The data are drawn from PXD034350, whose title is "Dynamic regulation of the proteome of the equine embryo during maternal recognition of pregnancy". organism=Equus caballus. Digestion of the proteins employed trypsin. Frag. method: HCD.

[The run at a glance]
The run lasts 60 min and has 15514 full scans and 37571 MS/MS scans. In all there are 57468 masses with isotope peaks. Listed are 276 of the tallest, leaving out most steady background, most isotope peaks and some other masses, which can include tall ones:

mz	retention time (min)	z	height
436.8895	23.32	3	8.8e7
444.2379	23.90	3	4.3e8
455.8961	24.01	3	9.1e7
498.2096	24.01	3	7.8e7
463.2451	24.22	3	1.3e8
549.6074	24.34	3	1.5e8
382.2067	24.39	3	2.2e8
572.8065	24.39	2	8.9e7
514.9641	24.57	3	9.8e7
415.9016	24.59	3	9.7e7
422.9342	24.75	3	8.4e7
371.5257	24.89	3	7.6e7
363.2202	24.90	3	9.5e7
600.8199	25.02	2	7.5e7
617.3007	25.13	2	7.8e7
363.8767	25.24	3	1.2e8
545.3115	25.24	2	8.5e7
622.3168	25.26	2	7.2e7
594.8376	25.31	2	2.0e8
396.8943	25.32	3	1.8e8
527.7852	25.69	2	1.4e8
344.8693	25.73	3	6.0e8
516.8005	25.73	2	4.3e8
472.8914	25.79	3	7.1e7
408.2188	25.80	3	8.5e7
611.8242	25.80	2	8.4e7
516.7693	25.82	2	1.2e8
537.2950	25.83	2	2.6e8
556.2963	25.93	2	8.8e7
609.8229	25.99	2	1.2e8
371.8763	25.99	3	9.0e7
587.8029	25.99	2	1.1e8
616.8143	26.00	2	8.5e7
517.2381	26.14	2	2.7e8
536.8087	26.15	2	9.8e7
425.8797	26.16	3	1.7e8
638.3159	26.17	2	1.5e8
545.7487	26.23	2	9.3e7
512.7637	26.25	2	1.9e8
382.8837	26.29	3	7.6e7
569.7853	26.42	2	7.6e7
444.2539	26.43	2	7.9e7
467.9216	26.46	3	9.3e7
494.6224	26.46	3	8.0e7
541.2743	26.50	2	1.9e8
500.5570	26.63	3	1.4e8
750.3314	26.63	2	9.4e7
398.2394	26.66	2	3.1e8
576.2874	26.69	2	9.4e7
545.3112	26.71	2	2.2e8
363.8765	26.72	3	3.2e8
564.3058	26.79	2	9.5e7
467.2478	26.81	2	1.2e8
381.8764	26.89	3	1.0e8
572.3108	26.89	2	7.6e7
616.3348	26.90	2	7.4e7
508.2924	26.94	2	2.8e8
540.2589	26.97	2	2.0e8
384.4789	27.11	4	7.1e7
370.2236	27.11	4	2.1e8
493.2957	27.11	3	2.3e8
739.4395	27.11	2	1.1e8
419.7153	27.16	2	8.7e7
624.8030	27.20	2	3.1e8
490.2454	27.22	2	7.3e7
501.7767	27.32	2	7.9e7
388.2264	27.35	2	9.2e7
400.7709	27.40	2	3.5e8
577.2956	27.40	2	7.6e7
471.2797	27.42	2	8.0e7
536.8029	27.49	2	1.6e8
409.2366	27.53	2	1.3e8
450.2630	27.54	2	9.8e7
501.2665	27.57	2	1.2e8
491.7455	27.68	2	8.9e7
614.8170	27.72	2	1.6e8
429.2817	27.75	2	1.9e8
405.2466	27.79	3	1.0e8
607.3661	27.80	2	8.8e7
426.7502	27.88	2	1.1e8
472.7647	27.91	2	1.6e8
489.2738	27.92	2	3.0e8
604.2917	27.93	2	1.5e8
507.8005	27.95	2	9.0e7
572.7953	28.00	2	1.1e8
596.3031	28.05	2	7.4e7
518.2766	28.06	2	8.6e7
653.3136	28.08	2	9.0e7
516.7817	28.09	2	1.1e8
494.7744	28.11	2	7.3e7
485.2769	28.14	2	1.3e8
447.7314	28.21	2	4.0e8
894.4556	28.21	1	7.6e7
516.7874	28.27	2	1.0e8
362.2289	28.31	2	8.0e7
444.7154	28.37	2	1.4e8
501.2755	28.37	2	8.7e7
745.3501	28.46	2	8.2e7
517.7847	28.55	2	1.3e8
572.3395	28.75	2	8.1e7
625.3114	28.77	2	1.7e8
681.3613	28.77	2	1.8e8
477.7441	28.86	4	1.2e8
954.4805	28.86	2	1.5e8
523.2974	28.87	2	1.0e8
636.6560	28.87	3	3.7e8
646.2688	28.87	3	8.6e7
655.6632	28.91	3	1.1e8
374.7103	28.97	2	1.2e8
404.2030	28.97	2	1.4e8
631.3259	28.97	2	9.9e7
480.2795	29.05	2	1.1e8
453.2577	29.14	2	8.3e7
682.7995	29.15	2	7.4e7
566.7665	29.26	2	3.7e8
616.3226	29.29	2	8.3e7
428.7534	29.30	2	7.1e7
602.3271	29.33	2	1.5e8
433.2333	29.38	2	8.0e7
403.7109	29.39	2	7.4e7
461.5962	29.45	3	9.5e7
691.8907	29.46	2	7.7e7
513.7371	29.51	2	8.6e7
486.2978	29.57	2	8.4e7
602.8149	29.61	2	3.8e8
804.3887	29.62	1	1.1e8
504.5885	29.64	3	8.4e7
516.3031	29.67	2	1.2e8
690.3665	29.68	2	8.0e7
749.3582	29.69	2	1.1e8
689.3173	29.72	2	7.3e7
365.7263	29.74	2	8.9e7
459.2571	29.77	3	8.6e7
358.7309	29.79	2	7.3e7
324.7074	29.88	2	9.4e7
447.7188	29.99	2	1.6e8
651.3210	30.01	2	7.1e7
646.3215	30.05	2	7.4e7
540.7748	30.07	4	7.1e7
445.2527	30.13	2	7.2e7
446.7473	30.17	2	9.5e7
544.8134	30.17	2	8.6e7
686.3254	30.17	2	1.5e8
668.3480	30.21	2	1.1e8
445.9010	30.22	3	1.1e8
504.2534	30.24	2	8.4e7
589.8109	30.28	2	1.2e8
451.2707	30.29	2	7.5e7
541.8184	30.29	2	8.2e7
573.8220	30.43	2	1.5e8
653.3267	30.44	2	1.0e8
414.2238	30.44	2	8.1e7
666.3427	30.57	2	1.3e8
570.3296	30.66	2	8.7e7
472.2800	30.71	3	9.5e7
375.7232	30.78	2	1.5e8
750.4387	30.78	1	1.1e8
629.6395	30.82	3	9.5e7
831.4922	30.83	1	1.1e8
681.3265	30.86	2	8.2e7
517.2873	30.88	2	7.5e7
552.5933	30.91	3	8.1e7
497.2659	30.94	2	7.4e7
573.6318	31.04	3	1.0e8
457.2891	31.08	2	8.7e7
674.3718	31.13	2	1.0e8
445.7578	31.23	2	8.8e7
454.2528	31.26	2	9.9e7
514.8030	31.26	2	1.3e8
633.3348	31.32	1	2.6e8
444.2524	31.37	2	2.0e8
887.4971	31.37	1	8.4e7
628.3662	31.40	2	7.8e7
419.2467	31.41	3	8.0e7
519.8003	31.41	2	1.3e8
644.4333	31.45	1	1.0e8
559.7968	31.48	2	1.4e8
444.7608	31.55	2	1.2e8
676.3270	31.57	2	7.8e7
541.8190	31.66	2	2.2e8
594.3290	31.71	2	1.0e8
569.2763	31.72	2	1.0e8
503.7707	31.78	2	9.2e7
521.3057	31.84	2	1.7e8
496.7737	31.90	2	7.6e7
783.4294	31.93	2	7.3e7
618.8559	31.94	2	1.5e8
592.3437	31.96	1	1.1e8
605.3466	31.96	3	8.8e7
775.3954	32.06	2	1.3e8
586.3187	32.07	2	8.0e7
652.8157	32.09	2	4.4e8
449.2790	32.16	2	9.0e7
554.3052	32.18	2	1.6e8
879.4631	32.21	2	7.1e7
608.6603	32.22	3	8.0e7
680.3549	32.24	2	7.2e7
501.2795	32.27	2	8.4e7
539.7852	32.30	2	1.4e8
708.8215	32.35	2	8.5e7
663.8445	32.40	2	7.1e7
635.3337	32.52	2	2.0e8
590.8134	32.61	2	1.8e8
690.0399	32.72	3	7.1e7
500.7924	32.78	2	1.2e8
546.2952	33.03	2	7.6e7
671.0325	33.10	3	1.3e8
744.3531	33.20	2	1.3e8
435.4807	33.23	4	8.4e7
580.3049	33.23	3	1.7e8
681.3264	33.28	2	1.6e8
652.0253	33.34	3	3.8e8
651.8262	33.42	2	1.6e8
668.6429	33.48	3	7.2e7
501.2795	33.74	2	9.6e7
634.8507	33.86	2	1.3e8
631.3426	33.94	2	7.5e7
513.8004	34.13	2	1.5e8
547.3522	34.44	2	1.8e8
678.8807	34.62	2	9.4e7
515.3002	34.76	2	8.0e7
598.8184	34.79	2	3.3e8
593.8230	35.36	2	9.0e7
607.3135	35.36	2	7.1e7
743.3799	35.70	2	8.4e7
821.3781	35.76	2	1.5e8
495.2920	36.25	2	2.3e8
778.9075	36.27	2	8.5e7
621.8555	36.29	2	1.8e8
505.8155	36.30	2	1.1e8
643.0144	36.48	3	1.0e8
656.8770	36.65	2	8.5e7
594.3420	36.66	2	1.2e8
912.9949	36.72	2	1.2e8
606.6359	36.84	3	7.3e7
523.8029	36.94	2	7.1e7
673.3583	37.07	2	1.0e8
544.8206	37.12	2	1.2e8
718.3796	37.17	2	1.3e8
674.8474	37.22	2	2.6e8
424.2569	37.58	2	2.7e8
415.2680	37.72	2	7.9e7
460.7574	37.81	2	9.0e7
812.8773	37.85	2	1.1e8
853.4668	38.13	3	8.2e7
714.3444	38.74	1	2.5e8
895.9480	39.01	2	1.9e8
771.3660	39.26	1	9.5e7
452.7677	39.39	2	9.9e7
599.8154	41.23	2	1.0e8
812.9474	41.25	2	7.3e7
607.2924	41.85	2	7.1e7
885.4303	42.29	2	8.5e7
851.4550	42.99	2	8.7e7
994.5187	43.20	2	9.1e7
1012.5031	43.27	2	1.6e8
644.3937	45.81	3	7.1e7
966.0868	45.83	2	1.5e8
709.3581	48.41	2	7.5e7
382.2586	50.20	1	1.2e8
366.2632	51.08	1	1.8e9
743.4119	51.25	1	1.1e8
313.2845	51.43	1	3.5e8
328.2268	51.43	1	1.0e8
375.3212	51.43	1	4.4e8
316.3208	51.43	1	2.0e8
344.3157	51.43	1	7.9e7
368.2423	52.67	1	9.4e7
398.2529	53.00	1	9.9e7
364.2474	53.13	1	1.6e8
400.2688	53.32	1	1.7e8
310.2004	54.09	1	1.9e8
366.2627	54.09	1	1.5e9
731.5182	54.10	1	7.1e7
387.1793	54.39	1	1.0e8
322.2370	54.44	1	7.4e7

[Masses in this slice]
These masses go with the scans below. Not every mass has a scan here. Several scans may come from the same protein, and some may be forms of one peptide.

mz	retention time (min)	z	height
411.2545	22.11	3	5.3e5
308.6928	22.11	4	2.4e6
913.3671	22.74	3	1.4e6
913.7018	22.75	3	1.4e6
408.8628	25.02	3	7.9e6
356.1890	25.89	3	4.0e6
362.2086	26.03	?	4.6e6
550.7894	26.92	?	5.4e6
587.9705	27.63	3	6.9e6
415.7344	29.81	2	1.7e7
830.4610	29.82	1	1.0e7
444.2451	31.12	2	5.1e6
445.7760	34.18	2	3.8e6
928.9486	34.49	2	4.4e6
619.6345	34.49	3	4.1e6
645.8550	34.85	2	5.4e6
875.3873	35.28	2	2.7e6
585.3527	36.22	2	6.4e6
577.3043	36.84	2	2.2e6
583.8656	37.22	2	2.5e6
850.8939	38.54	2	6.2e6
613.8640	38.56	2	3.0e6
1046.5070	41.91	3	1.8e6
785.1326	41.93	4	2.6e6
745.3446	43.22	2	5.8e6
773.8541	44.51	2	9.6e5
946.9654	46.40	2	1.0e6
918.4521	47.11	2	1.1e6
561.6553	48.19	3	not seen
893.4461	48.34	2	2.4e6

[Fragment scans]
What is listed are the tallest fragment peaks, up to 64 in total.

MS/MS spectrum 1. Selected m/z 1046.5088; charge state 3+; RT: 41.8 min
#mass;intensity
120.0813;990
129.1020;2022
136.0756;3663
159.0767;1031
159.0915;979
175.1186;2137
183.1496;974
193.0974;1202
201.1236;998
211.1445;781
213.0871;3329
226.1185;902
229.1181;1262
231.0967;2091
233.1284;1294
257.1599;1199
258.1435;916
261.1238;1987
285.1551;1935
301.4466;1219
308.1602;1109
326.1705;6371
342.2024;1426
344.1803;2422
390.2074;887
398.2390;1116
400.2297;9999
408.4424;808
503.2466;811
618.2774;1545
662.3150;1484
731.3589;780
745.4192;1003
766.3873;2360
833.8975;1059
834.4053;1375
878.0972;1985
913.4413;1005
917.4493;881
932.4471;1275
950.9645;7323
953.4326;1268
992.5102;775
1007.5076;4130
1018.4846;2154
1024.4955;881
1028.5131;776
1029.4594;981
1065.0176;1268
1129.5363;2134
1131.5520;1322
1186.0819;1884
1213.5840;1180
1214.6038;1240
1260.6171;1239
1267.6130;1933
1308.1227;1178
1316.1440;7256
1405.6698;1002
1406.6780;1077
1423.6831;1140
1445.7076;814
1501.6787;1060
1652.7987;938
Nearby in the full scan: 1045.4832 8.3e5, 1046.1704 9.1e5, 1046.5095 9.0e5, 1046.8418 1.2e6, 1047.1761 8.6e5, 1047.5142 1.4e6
Best candidate: ETIYPYLEDIPHPEVNWIPC(cam)RDPQR (0.99)
Ions assigned:
- 136.0756: imm(Y)
- 159.0915: imm(W)
- 175.1186: y1
- 183.1496: internal IP-CO
- 201.1236: internal DI-CO
- 211.1445: internal IP
- 213.0871: b2-H2O
- 226.1185: internal PQ
- 229.1181: internal DI
- 231.0967: b2
- 233.1284: internal YP-CO
- 261.1238: internal YP
- 326.1705: b3-H2O
- 344.1803: b3
- 400.2297: y3
- 503.2466: internal PYLE
- 618.2774: internal PYLED
- 662.3150: y10-H2O 2+
- 731.3589: internal PYLEDI
- 950.9645: y15 2+
- 1007.5076: y16 2+
- 1024.4955: y8-NH3
- 1065.0176: y17 2+
- 1129.5363: y18 2+
- 1186.0819: y19 2+
- 1267.6130: y20 2+
- 1316.1440: y21 2+
- 1423.6831: y11-NH3
- 1445.7076: y23-NH3 2+

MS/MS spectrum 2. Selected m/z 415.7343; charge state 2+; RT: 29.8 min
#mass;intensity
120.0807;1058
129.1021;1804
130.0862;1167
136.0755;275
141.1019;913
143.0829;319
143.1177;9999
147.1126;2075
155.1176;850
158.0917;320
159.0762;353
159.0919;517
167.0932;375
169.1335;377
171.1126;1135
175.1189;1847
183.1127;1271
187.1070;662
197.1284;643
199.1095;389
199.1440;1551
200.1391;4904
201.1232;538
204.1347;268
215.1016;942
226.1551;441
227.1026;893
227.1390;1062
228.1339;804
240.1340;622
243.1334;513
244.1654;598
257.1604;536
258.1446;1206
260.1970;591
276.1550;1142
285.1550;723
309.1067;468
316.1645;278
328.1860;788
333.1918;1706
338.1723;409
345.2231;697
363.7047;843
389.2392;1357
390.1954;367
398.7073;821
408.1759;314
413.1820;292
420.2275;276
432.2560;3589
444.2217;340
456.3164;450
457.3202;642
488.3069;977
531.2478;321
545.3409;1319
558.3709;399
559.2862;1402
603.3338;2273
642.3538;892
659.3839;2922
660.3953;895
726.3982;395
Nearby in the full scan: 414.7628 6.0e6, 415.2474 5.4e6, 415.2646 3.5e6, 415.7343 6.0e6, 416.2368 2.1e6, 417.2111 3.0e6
Best candidate: NIDVLEK (0.99)
Ions assigned:
- 129.1021: y1-H2O
- 130.0862: y1-NH3
- 147.1126: y1
- 200.1391: a2
- 228.1339: b2
- 258.1446: y2-H2O
- 276.1550: y2
- 328.1860: internal IDV
- 389.2392: y3
- 488.3069: y4
- 603.3338: y5

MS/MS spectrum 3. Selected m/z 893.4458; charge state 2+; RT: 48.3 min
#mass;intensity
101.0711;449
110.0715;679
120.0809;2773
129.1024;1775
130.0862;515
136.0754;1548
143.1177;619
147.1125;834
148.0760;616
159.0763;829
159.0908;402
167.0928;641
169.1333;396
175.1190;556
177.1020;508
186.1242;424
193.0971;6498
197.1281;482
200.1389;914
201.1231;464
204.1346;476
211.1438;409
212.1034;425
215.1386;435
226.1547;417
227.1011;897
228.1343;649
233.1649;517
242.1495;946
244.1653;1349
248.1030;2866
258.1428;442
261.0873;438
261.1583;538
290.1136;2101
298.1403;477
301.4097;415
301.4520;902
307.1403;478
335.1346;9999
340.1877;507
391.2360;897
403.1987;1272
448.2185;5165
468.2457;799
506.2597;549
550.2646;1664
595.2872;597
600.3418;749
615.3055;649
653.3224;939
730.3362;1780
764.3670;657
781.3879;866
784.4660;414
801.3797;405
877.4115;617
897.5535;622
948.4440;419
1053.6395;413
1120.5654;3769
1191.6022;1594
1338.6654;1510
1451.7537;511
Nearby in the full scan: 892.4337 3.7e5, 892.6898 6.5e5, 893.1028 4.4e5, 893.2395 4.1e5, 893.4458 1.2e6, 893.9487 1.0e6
Best candidate: (cam)-YNLFAPEIQFDFPK (0.70)
Ions assigned:
- 101.0711: imm(Q)
- 120.0809: imm(F)
- 129.1024: y1-H2O
- 130.0862: y1-NH3
- 136.0754: imm(Y)
- 147.1125: y1
- 193.0971: a1
- 200.1389: internal NL-CO
- 226.1547: y2-H2O
- 227.1011: internal PE
- 228.1343: internal NL
- 233.1649: internal LF-CO
- 242.1495: internal IQ
- 244.1653: y2
- 261.1583: internal LF
- 298.1403: internal APE
- 307.1403: a2
- 335.1346: b2
- 340.1877: internal PEI
- 391.2360: y3
- 448.2185: b3
- 468.2457: internal PEIQ
- 506.2597: y4
- 595.2872: b4
- 653.3224: y5
- 730.3362: internal PEIQFD
- 764.3670: y6-NH3
- 781.3879: y6
- 1120.5654: y9
- 1191.6022: y10
- 1338.6654: y11
- 1451.7537: y12

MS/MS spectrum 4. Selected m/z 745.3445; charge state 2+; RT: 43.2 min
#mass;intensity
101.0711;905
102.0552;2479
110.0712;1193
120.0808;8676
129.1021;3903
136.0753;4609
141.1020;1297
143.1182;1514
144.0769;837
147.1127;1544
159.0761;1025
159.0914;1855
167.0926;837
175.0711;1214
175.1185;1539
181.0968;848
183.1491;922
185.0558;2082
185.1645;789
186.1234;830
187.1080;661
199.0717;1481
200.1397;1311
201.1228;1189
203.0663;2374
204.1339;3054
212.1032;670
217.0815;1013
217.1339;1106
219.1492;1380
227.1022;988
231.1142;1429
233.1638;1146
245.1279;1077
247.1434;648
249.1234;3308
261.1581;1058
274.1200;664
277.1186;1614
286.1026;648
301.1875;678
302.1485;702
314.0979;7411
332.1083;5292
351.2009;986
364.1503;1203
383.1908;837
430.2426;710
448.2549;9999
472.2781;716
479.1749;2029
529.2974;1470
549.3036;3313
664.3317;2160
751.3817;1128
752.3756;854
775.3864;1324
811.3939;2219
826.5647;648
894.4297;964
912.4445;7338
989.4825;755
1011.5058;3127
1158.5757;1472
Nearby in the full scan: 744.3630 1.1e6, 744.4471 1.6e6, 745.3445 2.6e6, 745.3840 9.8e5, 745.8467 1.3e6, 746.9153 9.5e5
Best candidate: DSEFVTFDTPFGK (0.99)
Ions assigned:
- 102.0552: imm(E)
- 120.0808: imm(F)
- 129.1021: y1-H2O
- 147.1127: y1
- 175.0711: a2
- 185.0558: b2-H2O
- 186.1234: y2-H2O
- 187.1080: y2-NH3
- 199.0717: internal SE-H2O
- 201.1228: internal VT
- 203.0663: b2
- 204.1339: y2
- 217.0815: internal SE
- 217.1339: internal PF-CO
- 219.1492: internal FV-CO
- 231.1142: internal TF-H2O
- 245.1279: internal PF
- 247.1434: internal FV
- 249.1234: internal TF
- 277.1186: internal EF
- 302.1485: internal PFG
- 314.0979: b3-H2O
- 332.1083: b3
- 351.2009: y3
- 364.1503: internal SEF
- 430.2426: y4-H2O
- 448.2549: y4
- 479.1749: b4
- 549.3036: y5
- 664.3317: y6
- 811.3939: y7
- 894.4297: y8-H2O
- 912.4445: y8
- 1011.5058: y9
- 1158.5757: y10

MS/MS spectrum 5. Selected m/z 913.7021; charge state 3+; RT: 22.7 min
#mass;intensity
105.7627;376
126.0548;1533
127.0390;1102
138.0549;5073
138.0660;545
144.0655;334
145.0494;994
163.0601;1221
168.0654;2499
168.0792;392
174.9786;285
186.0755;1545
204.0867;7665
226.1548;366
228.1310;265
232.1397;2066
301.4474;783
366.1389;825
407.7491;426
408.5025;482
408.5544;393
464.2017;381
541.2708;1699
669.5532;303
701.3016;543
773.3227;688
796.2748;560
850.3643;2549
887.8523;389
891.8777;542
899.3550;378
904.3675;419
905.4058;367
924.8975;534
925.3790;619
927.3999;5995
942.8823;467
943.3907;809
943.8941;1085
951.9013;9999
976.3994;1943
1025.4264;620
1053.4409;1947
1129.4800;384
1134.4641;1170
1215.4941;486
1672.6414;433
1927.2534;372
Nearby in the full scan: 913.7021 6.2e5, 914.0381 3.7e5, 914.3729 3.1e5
Best candidate: KPC(cam)NASDPEC(cam)PPDGR plus an N-glycan near 1038 Da; its composition is open, taking the precursor as the M+1 isotope peak (0.90)
Ions assigned:
- 138.0549: HexNAc fragment oxonium
- 144.0655: HexNAc fragment oxonium
- 168.0654: HexNAc-2H2O oxonium
- 186.0755: HexNAc-H2O oxonium
- 204.0867: HexNAc oxonium
- 226.1548: b2
- 232.1397: y2
- 366.1389: HexHexNAc oxonium
- 464.2017: y8 2+
- 541.2708: y5
- 701.3016: y6
- 773.3227: b7
- 850.3643: Y0 2+
- 927.3999: y8
- 951.9013: Y1 2+
- 1053.4409: Y2 2+
- 1134.4641: Y3 2+
- 1215.4941: Y4 2+

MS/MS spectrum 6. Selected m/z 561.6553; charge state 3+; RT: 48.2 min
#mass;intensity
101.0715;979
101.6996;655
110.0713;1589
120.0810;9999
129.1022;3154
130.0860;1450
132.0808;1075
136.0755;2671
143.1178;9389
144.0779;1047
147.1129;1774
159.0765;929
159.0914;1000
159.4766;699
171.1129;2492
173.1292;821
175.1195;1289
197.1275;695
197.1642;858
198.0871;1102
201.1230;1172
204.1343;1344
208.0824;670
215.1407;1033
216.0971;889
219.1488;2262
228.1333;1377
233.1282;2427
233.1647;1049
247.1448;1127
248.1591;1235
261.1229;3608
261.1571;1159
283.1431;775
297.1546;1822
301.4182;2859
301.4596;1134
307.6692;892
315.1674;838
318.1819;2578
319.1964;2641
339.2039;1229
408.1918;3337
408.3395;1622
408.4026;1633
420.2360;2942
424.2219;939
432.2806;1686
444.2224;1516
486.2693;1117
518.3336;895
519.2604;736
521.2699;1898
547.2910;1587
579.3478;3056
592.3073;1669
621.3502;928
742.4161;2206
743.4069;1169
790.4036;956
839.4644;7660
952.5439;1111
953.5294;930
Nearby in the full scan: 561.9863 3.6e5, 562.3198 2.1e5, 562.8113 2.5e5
Best candidate: GIFVQSVLPYFIATK (0.99)
Ions assigned:
- 101.0715: imm(Q)
- 120.0810: imm(F)
- 129.1022: y1-H2O
- 130.0860: y1-NH3
- 136.0755: imm(Y)
- 143.1178: a2
- 147.1129: y1
- 171.1129: b2
- 198.0871: internal QS-H2O
- 216.0971: internal QS
- 219.1488: internal FV-CO
- 228.1333: internal VQ
- 233.1282: internal PY-CO
- 233.1647: internal IF-CO
- 247.1448: internal FV
- 248.1591: y2
- 261.1229: internal PY
- 261.1571: internal IF
- 297.1546: internal VQS-H2O
- 315.1674: internal VQS
- 318.1819: b3
- 319.1964: y3
- 408.1918: internal PYF
- 420.2360: y7 2+
- 424.2219: internal YFI
- 432.2806: y4
- 579.3478: y5
- 592.3073: internal PYFIA
- 742.4161: y6
- 839.4644: y7
- 952.5439: y8

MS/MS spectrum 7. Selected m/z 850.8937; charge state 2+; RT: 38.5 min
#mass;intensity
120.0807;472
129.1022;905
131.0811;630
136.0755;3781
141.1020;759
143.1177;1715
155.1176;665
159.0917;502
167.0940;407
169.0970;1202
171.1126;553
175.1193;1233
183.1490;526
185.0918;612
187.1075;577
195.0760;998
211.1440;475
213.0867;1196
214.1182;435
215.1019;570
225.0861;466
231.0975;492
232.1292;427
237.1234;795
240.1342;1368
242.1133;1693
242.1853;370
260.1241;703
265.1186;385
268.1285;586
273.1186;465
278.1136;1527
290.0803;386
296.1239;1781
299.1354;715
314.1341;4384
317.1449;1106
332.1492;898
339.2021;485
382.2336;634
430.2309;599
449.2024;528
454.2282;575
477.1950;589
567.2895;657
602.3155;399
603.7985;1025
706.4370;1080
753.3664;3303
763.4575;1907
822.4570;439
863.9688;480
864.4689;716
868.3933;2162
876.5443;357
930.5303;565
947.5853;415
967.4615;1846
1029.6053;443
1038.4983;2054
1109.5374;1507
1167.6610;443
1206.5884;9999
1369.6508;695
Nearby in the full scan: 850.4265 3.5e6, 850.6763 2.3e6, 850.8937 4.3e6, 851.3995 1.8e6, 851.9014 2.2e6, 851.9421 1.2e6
Best candidate: ETTYPAAVDWSAYAR (0.90)
Ions assigned:
- 136.0755: imm(Y)
- 141.1020: internal PA-CO
- 143.1177: internal AV-CO
- 159.0917: imm(W)
- 169.0970: internal PA
- 171.1126: internal AV
- 175.1193: y1
- 187.1075: internal VD-CO
- 213.0867: b2-H2O
- 215.1019: internal VD
- 231.0975: b2
- 237.1234: internal TY-CO
- 240.1342: internal PAA
- 265.1186: internal TY
- 314.1341: b3-H2O
- 339.2021: internal PAAV
- 454.2282: internal PAAVD
- 477.1950: b4-H2O
- 567.2895: y5
- 603.7985: y11 2+
- 753.3664: y6
- 868.3933: y7
- 967.4615: y8
- 1038.4983: y9
- 1109.5374: y10
- 1206.5884: y11
- 1369.6508: y12

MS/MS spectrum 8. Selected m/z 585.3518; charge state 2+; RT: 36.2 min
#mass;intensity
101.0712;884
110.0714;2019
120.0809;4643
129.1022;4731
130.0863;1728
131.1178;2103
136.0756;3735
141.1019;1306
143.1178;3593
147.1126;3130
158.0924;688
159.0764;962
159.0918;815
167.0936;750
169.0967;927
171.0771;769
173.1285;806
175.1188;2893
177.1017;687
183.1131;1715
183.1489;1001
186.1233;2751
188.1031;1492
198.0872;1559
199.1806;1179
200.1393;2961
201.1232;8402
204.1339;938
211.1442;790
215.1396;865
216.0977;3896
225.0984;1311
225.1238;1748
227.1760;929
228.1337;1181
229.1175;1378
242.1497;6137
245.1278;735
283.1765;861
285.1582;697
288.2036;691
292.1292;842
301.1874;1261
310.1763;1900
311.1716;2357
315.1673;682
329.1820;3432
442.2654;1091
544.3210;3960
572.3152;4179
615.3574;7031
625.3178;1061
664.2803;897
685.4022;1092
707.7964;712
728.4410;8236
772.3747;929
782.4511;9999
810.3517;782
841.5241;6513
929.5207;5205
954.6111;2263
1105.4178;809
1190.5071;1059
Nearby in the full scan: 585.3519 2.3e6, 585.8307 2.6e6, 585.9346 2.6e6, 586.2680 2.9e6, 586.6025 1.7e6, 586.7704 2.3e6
Best candidate: NTLLIAGLQAR (0.99)
Ions assigned:
- 101.0712: imm(Q)
- 158.0924: y1-NH3
- 175.1188: y1
- 188.1031: a2
- 198.0872: b2-H2O
- 216.0977: b2
- 242.1497: internal IAG
- 301.1874: a3
- 311.1716: b3-H2O
- 329.1820: b3
- 442.2654: b4
- 544.3210: y5
- 615.3574: y6
- 728.4410: y7
- 841.5241: y8
- 954.6111: y9

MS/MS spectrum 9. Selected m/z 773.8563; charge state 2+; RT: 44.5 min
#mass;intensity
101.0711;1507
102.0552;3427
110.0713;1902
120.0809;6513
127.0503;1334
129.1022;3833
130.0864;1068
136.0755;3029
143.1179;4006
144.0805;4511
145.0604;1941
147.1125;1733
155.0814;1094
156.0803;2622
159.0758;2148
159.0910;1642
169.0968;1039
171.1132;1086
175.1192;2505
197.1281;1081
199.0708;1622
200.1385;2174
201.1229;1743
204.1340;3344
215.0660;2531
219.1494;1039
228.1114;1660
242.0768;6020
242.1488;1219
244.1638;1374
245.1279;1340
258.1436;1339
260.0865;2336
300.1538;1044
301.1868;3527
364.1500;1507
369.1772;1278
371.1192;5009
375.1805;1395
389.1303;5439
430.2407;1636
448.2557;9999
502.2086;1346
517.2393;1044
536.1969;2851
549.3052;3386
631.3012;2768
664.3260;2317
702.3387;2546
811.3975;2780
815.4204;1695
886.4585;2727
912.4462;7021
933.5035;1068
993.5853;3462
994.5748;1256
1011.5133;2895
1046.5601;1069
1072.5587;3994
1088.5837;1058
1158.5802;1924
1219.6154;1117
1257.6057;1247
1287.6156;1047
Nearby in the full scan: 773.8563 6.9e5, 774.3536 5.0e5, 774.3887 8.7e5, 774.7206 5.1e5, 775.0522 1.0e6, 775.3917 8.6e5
Against scan 4, the neutral mass is about 57.02 Da heavier. The peaks in common include scan 4's y2, y4, y5, y6, y7, y8, y9 and y10. Moved by the same mass: scan 4's b2 to 260.0865, b3 to 389.1303, b4 to 536.1969.
Best candidate: (cam)-DSEFVTFDTPFGK (0.55); else D(cam)SEFVTFDTPFGK (0.15)
Too few site-determining ions to place the modification firmly.
Ions assigned (first sequence):
- 102.0552: imm(E)
- 120.0809: imm(F)
- 129.1022: y1-H2O
- 130.0864: y1-NH3
- 145.0604: a1
- 147.1125: y1
- 201.1229: internal VT
- 204.1340: y2
- 242.0768: b2-H2O
- 245.1279: internal PF
- 260.0865: b2
- 364.1500: internal SEF
- 371.1192: b3-H2O
- 389.1303: b3
- 448.2557: y4
- 536.1969: b4
- 549.3052: y5
- 664.3260: y6
- 811.3975: y7
- 912.4462: y8
- 1011.5133: y9
- 1158.5802: y10
- 1287.6156: y11

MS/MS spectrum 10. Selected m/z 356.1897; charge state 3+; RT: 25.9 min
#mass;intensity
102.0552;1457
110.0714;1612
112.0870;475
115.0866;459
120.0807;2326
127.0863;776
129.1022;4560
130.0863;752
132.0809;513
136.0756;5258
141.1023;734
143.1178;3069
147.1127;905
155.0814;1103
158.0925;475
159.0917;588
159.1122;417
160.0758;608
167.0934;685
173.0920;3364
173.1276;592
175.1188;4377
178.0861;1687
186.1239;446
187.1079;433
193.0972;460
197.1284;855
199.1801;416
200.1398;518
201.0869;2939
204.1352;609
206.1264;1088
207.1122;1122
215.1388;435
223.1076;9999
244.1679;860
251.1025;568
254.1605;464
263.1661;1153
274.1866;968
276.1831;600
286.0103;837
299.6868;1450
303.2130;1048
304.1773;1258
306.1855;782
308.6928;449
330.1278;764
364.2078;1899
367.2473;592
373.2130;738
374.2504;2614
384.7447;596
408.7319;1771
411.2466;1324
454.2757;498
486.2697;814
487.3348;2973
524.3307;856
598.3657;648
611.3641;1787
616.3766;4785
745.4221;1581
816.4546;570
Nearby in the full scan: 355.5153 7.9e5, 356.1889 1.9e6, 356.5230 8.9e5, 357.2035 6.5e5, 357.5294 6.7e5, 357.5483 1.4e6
Best candidate: SYAEELAKR (0.99)
Ions assigned:
- 102.0552: imm(E)
- 112.0870: imm(R-NH3)
- 136.0756: imm(Y)
- 158.0925: y1-NH3
- 173.0920: internal AE-CO
- 175.1188: y1
- 200.1398: internal AK
- 201.0869: internal AE
- 223.1076: a2
- 244.1679: y4 2+
- 251.1025: b2
- 299.6868: y5-H2O 2+
- 303.2130: y2
- 308.6928: y5 2+
- 330.1278: internal AEE
- 364.2078: y6-H2O 2+
- 373.2130: y6 2+
- 374.2504: y3
- 408.7319: y7 2+
- 487.3348: y4
- 598.3657: y5-H2O
- 616.3766: y5
- 745.4221: y6
- 816.4546: y7

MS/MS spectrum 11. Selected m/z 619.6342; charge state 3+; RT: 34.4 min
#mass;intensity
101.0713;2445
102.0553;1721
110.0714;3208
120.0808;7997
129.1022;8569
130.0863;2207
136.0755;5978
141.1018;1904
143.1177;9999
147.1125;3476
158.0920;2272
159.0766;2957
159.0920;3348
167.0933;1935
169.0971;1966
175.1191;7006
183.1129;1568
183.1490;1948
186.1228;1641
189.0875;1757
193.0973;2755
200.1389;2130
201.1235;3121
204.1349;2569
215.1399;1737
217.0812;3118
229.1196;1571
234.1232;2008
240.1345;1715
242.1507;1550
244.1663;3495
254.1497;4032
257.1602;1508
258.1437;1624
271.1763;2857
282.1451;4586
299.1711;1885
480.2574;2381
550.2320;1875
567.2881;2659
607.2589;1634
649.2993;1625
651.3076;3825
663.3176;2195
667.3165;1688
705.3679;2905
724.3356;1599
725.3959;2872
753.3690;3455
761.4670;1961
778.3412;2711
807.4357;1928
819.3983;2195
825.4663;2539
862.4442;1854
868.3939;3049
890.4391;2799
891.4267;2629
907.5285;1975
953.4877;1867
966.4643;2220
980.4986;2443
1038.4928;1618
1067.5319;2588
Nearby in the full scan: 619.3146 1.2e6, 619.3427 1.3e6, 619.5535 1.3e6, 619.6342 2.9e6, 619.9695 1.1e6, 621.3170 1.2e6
Compared with scan 7, the neutral mass is about 156.11 Da heavier. Recurring here: that scan's y1, y5, y6, y7 and y9.
Best candidate: RETTYPAAVDWSAYAR (0.99)
Ions assigned:
- 102.0553: imm(E)
- 136.0755: imm(Y)
- 158.0920: y1-NH3
- 159.0920: imm(W)
- 175.1191: y1
- 240.1345: internal PAA
- 242.1507: internal AAV
- 480.2574: y4
- 567.2881: y5
- 651.3076: b5
- 753.3690: y6
- 819.3983: b7
- 862.4442: a8
- 868.3939: y7
- 890.4391: b8
- 1038.4928: y9

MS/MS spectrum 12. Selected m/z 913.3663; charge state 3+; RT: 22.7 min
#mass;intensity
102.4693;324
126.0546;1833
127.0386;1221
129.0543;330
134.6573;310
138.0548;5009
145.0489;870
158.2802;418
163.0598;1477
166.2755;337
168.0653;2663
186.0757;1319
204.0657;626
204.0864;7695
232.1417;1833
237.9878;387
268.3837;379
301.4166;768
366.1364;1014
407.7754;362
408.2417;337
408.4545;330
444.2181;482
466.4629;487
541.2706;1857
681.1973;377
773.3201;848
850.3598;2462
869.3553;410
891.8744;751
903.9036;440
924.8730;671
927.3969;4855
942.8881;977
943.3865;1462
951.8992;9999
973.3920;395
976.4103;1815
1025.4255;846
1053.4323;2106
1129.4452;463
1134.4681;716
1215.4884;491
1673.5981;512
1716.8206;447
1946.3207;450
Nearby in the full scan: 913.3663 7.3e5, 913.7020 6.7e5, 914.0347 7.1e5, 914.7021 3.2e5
Best candidate: KPC(cam)NASDPEC(cam)PPDGR with an N-glycan of about 1038 Da, composition not settled (0.90)
Ions assigned:
- 138.0548: HexNAc fragment oxonium
- 168.0653: HexNAc-2H2O oxonium
- 186.0757: HexNAc-H2O oxonium
- 204.0864: HexNAc oxonium
- 232.1417: y2
- 366.1364: HexHexNAc oxonium
- 444.2181: y4
- 541.2706: y5
- 773.3201: b7
- 850.3598: Y0 2+
- 927.3969: y8
- 951.8992: Y1 2+
- 1053.4323: Y2 2+
- 1129.4452: y10
- 1134.4681: Y3 2+
- 1215.4884: Y4 2+

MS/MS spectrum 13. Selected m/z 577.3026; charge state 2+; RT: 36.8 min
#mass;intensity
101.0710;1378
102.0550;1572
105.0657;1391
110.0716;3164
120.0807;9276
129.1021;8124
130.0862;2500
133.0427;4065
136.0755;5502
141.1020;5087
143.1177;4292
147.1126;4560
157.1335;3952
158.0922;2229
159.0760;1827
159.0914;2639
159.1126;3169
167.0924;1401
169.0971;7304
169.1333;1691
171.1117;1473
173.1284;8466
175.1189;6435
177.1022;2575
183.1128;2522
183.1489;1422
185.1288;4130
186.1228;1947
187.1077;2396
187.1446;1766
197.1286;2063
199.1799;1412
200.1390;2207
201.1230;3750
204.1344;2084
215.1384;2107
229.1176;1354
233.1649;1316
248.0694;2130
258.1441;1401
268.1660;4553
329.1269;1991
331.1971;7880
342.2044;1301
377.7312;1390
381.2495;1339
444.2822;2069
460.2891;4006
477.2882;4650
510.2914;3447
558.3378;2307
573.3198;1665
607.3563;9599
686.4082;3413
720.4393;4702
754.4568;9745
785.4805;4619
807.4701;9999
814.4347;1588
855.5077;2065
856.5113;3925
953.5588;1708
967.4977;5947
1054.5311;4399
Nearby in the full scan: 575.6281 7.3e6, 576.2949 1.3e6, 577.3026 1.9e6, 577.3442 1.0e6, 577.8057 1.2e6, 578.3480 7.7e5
Best candidate: VSC(cam)SLFTALR (0.99)
Ions assigned:
- 120.0807: imm(F)
- 133.0427: imm(C(cam))
- 158.0922: y1-NH3
- 159.1126: a2
- 169.0971: b2-H2O
- 175.1189: y1
- 187.1077: b2
- 329.1269: b3-H2O
- 460.2891: y4
- 607.3563: y5
- 720.4393: y6
- 807.4701: y7
- 967.4977: y8
- 1054.5311: y9

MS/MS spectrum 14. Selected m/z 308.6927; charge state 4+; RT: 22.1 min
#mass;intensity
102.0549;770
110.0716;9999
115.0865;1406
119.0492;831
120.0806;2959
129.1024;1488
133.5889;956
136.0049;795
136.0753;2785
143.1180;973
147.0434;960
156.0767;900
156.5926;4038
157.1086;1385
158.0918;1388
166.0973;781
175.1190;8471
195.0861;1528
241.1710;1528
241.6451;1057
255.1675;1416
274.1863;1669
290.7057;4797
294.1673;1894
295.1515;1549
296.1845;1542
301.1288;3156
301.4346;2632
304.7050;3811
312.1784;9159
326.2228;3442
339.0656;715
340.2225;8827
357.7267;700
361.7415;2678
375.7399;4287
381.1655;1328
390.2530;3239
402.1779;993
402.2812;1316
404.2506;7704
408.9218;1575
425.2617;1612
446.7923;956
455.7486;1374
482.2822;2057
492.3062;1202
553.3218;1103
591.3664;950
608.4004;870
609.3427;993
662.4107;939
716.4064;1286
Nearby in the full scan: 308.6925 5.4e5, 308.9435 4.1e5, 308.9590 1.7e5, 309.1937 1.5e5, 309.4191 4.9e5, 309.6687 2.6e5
Best candidate: RRPVVAAGLHR (0.99)
Ions assigned:
- 110.0716: imm(H)
- 156.5926: y2 2+
- 157.1086: b2 2+
- 158.0918: y1-NH3
- 175.1190: y1
- 241.6451: y4 2+
- 255.1675: b4 2+
- 294.1673: y2-H2O
- 295.1515: y2-NH3
- 296.1845: b2-NH3
- 304.7050: b5 2+
- 312.1784: y2
- 340.2225: b6 2+
- 375.7399: b7 2+
- 404.2506: b8 2+
- 425.2617: y3
- 482.2822: y4
- 492.3062: b4-NH3
- 553.3218: y5
- 591.3664: b5-NH3
- 608.4004: b5
- 662.4107: b6-NH3

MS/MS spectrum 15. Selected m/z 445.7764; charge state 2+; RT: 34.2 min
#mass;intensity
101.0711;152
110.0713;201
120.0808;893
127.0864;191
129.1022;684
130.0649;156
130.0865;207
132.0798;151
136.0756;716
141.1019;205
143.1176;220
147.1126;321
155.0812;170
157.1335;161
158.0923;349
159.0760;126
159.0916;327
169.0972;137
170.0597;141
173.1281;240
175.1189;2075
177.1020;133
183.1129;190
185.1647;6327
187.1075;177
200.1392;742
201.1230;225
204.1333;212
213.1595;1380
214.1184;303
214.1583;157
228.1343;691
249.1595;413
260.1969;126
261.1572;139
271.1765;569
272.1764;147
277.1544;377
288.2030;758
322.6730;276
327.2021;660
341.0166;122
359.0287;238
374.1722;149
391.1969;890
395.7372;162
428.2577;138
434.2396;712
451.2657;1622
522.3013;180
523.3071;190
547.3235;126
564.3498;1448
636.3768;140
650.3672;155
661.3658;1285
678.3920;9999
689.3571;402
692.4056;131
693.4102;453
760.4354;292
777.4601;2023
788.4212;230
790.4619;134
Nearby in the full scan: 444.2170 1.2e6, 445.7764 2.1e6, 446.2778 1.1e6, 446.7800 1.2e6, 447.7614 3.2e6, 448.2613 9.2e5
Best candidate: LVNLYLR (0.99)
Ions assigned:
- 136.0756: imm(Y)
- 158.0923: y1-NH3
- 175.1189: y1
- 185.1647: a2
- 200.1392: internal NL-CO
- 213.1595: b2
- 214.1184: internal VN
- 228.1343: internal NL
- 249.1595: internal LY-CO
- 271.1765: y2-NH3
- 277.1544: internal LY
- 288.2030: y2
- 327.2021: b3
- 391.1969: internal NLY
- 434.2396: y3-NH3
- 451.2657: y3
- 547.3235: y4-NH3
- 564.3498: y4
- 661.3658: y5-NH3
- 678.3920: y5
- 760.4354: y6-NH3
- 777.4601: y6

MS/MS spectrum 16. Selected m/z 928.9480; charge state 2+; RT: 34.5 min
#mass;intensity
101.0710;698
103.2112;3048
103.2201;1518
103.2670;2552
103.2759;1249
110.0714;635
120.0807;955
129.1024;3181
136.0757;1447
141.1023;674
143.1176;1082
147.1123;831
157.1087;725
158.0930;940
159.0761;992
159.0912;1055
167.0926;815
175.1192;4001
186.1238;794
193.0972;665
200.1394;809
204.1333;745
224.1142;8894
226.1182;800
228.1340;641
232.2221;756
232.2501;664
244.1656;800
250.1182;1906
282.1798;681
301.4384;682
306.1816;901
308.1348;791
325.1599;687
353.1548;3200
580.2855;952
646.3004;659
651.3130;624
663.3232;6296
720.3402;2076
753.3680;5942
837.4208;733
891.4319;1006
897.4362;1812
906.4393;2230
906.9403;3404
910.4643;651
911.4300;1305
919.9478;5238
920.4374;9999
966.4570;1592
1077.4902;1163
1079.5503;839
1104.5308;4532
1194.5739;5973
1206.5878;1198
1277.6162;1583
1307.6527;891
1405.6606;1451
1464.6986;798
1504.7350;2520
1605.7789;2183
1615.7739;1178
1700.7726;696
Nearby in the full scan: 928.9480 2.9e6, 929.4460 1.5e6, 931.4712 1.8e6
Same neutral mass as scan 11, at another charge and at about the same time. Shared peaks include that scan's b5, y1 and y6.
Best candidate: RETTYPAAVDWSAYAR (0.90)
Ions assigned:
- 136.0757: imm(Y)
- 157.1087: y1-H2O
- 158.0930: y1-NH3
- 159.0912: imm(W)
- 175.1192: y1
- 651.3130: b5
- 753.3680: y6
- 919.9478: precursor-H2O 2+
- 920.4374: precursor-NH3 2+
- 1104.5308: b10
- 1206.5878: y11
- 1700.7726: y15

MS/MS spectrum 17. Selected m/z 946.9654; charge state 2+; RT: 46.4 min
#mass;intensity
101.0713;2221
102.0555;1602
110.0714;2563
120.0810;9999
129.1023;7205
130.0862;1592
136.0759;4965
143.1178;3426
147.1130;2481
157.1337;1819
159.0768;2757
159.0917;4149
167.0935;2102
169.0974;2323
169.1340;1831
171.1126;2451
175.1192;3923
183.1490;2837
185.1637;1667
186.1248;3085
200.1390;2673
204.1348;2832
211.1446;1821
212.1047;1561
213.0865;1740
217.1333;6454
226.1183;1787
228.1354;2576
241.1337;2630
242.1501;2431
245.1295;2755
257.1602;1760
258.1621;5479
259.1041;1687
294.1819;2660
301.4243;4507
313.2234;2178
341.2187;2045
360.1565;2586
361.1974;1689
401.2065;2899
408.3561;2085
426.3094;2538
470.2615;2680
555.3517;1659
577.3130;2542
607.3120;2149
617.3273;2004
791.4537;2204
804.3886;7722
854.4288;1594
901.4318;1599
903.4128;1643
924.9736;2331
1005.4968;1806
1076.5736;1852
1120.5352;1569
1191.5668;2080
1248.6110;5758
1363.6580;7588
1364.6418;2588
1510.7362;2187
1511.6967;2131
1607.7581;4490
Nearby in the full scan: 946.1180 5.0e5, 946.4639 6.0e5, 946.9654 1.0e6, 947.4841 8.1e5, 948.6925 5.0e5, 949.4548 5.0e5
Best candidate: WVPFDGDD(cam)IQLEFVR (0.35); else WVPFDGDDIQLE(cam)FVR (0.35)
Too few site-determining ions to place the modification firmly.
Ions assigned (first sequence):
- 101.0713: imm(Q)
- 102.0555: imm(E)
- 120.0810: imm(F)
- 159.0917: imm(W)
- 175.1192: y1
- 257.1602: y2-NH3
- 258.1621: a2
- 360.1565: internal PFD
- 791.4537: y6
- 804.3886: y13 2+
- 1076.5736: y8
- 1248.6110: y10
- 1363.6580: y11
- 1510.7362: y12
- 1607.7581: y13

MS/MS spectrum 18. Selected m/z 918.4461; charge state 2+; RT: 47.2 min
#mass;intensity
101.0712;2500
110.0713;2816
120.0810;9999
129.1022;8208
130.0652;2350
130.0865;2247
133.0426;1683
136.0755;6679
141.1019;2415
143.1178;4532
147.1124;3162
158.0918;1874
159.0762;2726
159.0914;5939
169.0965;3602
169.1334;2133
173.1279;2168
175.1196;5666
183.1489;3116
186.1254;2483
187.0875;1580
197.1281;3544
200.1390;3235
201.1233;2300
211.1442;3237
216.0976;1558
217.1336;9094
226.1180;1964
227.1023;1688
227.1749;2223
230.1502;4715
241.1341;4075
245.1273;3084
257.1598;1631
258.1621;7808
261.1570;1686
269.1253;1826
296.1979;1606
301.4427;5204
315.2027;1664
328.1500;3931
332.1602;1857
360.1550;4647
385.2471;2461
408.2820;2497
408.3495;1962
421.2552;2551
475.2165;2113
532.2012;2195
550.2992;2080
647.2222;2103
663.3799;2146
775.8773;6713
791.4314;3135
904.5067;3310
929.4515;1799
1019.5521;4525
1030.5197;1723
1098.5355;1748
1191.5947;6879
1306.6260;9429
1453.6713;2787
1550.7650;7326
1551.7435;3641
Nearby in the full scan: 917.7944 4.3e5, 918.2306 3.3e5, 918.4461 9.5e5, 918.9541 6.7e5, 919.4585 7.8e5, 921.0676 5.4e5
Best candidate: WVPFDGDDIQLEFVR (0.90)
Ions assigned:
- 101.0712: imm(Q)
- 120.0810: imm(F)
- 158.0918: y1-NH3
- 159.0914: imm(W)
- 175.1196: y1
- 257.1598: y2-NH3
- 258.1621: a2
- 360.1550: internal PFD
- 421.2552: y3
- 532.2012: internal PFDGD
- 550.2992: y4
- 663.3799: y5
- 775.8773: y13 2+
- 791.4314: y6
- 1019.5521: y8
- 1191.5947: y10
- 1306.6260: y11
- 1453.6713: y12
- 1550.7650: y13

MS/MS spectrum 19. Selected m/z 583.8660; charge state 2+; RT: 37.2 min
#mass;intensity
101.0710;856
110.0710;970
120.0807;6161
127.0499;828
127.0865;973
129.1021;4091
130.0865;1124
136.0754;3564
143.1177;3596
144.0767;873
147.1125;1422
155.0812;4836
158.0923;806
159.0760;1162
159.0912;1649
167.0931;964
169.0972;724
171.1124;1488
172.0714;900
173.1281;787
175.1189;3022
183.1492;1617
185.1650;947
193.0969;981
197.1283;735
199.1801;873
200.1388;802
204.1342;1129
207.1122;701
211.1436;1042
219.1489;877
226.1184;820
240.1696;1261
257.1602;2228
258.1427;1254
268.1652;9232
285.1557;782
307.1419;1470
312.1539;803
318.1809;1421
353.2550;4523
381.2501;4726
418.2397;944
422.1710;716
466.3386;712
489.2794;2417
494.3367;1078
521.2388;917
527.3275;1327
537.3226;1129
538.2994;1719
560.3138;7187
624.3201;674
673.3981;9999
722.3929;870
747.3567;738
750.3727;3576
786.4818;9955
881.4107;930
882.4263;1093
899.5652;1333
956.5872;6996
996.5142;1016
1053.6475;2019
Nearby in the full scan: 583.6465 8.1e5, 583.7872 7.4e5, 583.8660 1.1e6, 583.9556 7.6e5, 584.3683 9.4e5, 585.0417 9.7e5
Best candidate: IPGIIIAASGVR (0.99)
Ions assigned:
- 127.0865: internal PG-CO
- 155.0812: internal PG
- 158.0923: y1-NH3
- 159.0760: internal AS
- 175.1189: y1
- 183.1492: a2
- 211.1436: b2
- 240.1696: a3
- 257.1602: y2-NH3
- 268.1652: b3
- 353.2550: a4
- 381.2501: b4
- 418.2397: y4
- 466.3386: a5
- 489.2794: y5
- 494.3367: b5
- 527.3275: y11 2+
- 560.3138: y6
- 673.3981: y7
- 786.4818: y8
- 899.5652: y9
- 956.5872: y10
- 1053.6475: y11
Likely co-fragmented peptide: AVFVPDIYSR, 2+, precursor 583.81. Ions: b2 171.1124, b3 318.1809, y4 538.2994, y6 750.3727, y8 996.5142

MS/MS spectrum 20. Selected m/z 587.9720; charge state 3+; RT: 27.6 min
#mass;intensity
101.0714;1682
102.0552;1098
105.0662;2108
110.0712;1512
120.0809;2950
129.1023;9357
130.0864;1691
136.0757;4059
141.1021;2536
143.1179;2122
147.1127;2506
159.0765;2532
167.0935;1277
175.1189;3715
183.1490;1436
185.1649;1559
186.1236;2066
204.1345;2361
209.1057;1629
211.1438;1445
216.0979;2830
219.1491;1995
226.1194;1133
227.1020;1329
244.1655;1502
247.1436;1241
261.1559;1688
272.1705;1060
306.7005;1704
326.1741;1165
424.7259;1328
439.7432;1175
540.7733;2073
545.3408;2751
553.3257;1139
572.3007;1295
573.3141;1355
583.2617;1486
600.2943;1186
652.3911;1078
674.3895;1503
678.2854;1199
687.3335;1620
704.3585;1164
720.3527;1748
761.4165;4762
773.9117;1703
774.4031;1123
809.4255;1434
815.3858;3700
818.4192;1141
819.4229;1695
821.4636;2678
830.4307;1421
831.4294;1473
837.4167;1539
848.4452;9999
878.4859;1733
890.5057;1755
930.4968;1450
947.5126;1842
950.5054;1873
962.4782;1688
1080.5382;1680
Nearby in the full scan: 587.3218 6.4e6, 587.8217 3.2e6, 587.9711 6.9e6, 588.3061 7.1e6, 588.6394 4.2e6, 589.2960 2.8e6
Best candidate: SQDKLDQVSSEIREK (0.99)
Ions assigned:
- 101.0714: imm(Q)
- 102.0552: imm(E)
- 129.1023: y1-H2O
- 130.0864: y1-NH3
- 147.1127: y1
- 216.0979: b2
- 424.7259: y7 2+
- 545.3408: y4
- 572.3007: b5
- 674.3895: y5
- 687.3335: b6
- 761.4165: y6
- 773.9117: y13 2+
- 815.3858: b7
- 830.4307: y7-H2O
- 831.4294: y7-NH3
- 848.4452: y7
- 930.4968: y8-NH3
- 947.5126: y8

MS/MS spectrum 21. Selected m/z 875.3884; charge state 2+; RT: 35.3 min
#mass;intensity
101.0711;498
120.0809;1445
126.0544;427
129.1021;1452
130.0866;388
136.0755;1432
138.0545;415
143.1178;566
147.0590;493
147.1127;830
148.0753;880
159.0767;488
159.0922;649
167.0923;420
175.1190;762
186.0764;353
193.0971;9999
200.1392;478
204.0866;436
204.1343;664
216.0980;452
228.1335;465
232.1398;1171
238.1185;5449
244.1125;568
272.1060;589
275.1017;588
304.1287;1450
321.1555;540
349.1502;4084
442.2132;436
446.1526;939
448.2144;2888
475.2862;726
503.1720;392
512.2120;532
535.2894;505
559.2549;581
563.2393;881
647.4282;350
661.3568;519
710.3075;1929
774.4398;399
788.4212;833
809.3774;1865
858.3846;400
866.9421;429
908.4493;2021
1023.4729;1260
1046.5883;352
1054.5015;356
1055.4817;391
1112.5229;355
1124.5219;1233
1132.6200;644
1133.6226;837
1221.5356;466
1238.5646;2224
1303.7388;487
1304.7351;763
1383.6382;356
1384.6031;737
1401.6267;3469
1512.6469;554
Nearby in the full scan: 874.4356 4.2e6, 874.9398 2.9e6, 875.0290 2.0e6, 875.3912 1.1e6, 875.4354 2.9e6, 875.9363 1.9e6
Best candidate: (cam)-YQYNTDVVFDSEGR (0.70)
Ions assigned:
- 101.0711: imm(Q)
- 120.0809: imm(F)
- 136.0755: imm(Y)
- 175.1190: y1
- 193.0971: a1
- 216.0980: internal NT
- 232.1398: y2
- 321.1555: a2
- 349.1502: b2
- 448.2144: y4
- 512.2120: b3
- 563.2393: y5
- 710.3075: y6
- 809.3774: y7
- 908.4493: y8
- 1023.4729: y9
- 1124.5219: y10
- 1221.5356: y11-NH3
- 1238.5646: y11
- 1384.6031: y12-NH3
- 1401.6267: y12
- 1512.6469: y13-NH3

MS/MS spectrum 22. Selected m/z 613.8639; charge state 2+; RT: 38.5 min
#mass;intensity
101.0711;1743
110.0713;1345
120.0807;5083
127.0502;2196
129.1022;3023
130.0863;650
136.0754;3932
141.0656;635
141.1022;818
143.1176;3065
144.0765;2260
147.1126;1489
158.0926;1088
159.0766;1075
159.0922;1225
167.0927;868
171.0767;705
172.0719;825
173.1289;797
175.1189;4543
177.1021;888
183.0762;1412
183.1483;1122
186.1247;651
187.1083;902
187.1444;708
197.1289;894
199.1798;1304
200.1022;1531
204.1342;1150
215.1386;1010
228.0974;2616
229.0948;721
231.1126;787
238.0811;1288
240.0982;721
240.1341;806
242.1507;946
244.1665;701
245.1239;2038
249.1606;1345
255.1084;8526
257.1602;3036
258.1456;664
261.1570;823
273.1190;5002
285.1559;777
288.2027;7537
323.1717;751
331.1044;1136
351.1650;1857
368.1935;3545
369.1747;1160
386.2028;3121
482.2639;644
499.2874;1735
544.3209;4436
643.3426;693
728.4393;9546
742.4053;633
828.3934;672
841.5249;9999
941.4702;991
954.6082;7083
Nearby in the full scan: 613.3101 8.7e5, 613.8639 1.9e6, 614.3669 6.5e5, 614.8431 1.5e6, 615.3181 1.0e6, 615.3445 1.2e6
Compared with scan 8, this peptide measures about 57.02 Da heavier. The peaks in common include scan 8's y1, y5, y7, y8 and y9. Moved by the same mass: scan 8's b2 to 273.1190, b3 to 386.2028, b4 to 499.2874.
Best candidate: (cam)-NTLLIAGLQAR (0.80)
Ions assigned:
- 101.0711: imm(Q)
- 144.0765: a1
- 158.0926: y1-NH3
- 172.0719: b1
- 175.1189: y1
- 187.1444: internal TL-CO
- 197.1289: internal TL-H2O
- 200.1022: internal QA
- 215.1386: internal TL
- 242.1507: internal LQ
- 245.1239: a2
- 255.1084: b2-H2O
- 273.1190: b2
- 368.1935: b3-H2O
- 369.1747: b3-NH3
- 386.2028: b3
- 482.2639: b4-NH3
- 499.2874: b4
- 544.3209: y5
- 728.4393: y7
- 841.5249: y8
- 954.6082: y9

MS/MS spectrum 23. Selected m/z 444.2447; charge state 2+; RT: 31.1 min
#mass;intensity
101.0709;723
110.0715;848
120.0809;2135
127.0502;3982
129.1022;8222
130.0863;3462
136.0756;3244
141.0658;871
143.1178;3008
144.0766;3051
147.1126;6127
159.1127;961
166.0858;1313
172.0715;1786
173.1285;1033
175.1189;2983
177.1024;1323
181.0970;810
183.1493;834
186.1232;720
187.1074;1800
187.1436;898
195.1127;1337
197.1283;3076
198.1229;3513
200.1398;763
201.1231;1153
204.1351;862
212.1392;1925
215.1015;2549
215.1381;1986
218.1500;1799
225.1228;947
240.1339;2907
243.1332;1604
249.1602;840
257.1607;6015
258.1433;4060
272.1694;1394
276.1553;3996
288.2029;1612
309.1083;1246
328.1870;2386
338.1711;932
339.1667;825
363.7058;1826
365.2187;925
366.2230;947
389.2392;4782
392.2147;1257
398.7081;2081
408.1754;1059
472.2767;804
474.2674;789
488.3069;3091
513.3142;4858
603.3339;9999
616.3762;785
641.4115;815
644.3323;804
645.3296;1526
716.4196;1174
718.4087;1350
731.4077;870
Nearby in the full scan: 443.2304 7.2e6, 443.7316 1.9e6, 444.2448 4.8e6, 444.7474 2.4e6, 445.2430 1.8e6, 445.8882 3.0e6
Relative to scan 2, this peptide measures about 57.02 Da heavier. Recurring here: scan 2's y1, y2, y3, y4 and y5.
Best candidate: (cam)-NIDVLEK (0.90)
Ions assigned:
- 129.1022: y1-H2O
- 130.0863: y1-NH3
- 144.0766: a1
- 147.1126: y1
- 172.0715: b1
- 257.1607: a2
- 258.1433: y2-H2O
- 276.1553: y2
- 328.1870: internal IDV
- 389.2392: y3
- 488.3069: y4
- 603.3339: y5
- 716.4196: y6

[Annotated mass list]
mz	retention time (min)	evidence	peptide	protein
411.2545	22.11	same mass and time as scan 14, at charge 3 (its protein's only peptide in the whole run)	RRPVVAAGLHR	NDUFC2 (rests on one peptide)
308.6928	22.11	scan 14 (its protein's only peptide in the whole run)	RRPVVAAGLHR	NDUFC2 (rests on one peptide)
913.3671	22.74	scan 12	KPC(cam)NASDPEC(cam)PPDGR with an N-glycan of about 1038 Da, composition not settled	CN hydrolase domain-containing protein (A0A9L0RVT4)
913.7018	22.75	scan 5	KPC(cam)NASDPEC(cam)PPDGR carrying about 1038 Da of N-glycan of unsettled composition, taking the precursor as the M+1 isotope peak	CN hydrolase domain-containing protein (A0A9L0RVT4)
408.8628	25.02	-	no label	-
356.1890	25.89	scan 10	SYAEELAKR	HSD17B12
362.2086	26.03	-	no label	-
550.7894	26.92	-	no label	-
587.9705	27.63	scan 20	SQDKLDQVSSEIREK	HSD17B12
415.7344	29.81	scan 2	NIDVLEK	CN hydrolase domain-containing protein (A0A9L0RVT4)
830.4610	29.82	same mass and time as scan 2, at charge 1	NIDVLEK	CN hydrolase domain-containing protein (A0A9L0RVT4)
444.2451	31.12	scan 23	(cam)-NIDVLEK	CN hydrolase domain-containing protein (A0A9L0RVT4)
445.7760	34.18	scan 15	LVNLYLR	FTL
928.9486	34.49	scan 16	RETTYPAAVDWSAYAR	CN hydrolase domain-containing protein (A0A9L0RVT4)
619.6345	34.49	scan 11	RETTYPAAVDWSAYAR	CN hydrolase domain-containing protein (A0A9L0RVT4)
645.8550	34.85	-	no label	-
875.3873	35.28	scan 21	(cam)-YQYNTDVVFDSEGR (uncertain)	CN hydrolase domain-containing protein (A0A9L0RVT4), if the peptide is right
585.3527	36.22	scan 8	NTLLIAGLQAR	DDOST
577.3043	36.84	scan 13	VSC(cam)SLFTALR	HSD17B12
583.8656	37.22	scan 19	IPGIIIAASGVR	MCM5
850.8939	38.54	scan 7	ETTYPAAVDWSAYAR	CN hydrolase domain-containing protein (A0A9L0RVT4)
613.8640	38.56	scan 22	(cam)-NTLLIAGLQAR (uncertain)	DDOST, if the peptide is right
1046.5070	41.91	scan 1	ETIYPYLEDIPHPEVNWIPC(cam)RDPQR	CN hydrolase domain-containing protein (A0A9L0RVT4)
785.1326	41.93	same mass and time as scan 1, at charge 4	ETIYPYLEDIPHPEVNWIPC(cam)RDPQR	CN hydrolase domain-containing protein (A0A9L0RVT4)
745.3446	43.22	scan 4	DSEFVTFDTPFGK	CN hydrolase domain-containing protein (A0A9L0RVT4)
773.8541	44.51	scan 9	(cam)-DSEFVTFDTPFGK (uncertain)	CN hydrolase domain-containing protein (A0A9L0RVT4), if the peptide is right
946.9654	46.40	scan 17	WVPFDGDD(cam)IQLEFVR (only a guess)	DDOST, if the peptide is right
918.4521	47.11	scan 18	WVPFDGDDIQLEFVR	DDOST
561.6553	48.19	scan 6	GIFVQSVLPYFIATK	a variant or close relative of HSD17B12
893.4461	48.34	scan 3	(cam)-YNLFAPEIQFDFPK (uncertain)	CN hydrolase domain-containing protein (A0A9L0RVT4), if the peptide is right

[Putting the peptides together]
- Scans 1, 2, 4, 5, 7, 11, 12, 16 and 23: 6 peptides of CN hydrolase domain-containing protein (A0A9L0RVT4). These scans cover residues 57-63, 91-115, 144-158, 194-206 and 311-326 of its 499 residues. Scans 3, 9 and 21 may belong here too.
- Scans 6, 10, 13 and 20: 4 peptides of Very-long-chain 3-oxoacyl-CoA reductase (HSD17B12, F6Q4Z8) or of its close relatives.
- Scans 8 and 18: 2 peptides of Dolichyl-diphosphooligosaccharide--protein glycosyltransferase 48 kDa subunit (DDOST, A0A3Q2I3T2). These scans cover residues 293-303 and 398-412 of its 509 residues. Scans 17 and 22 may belong here too.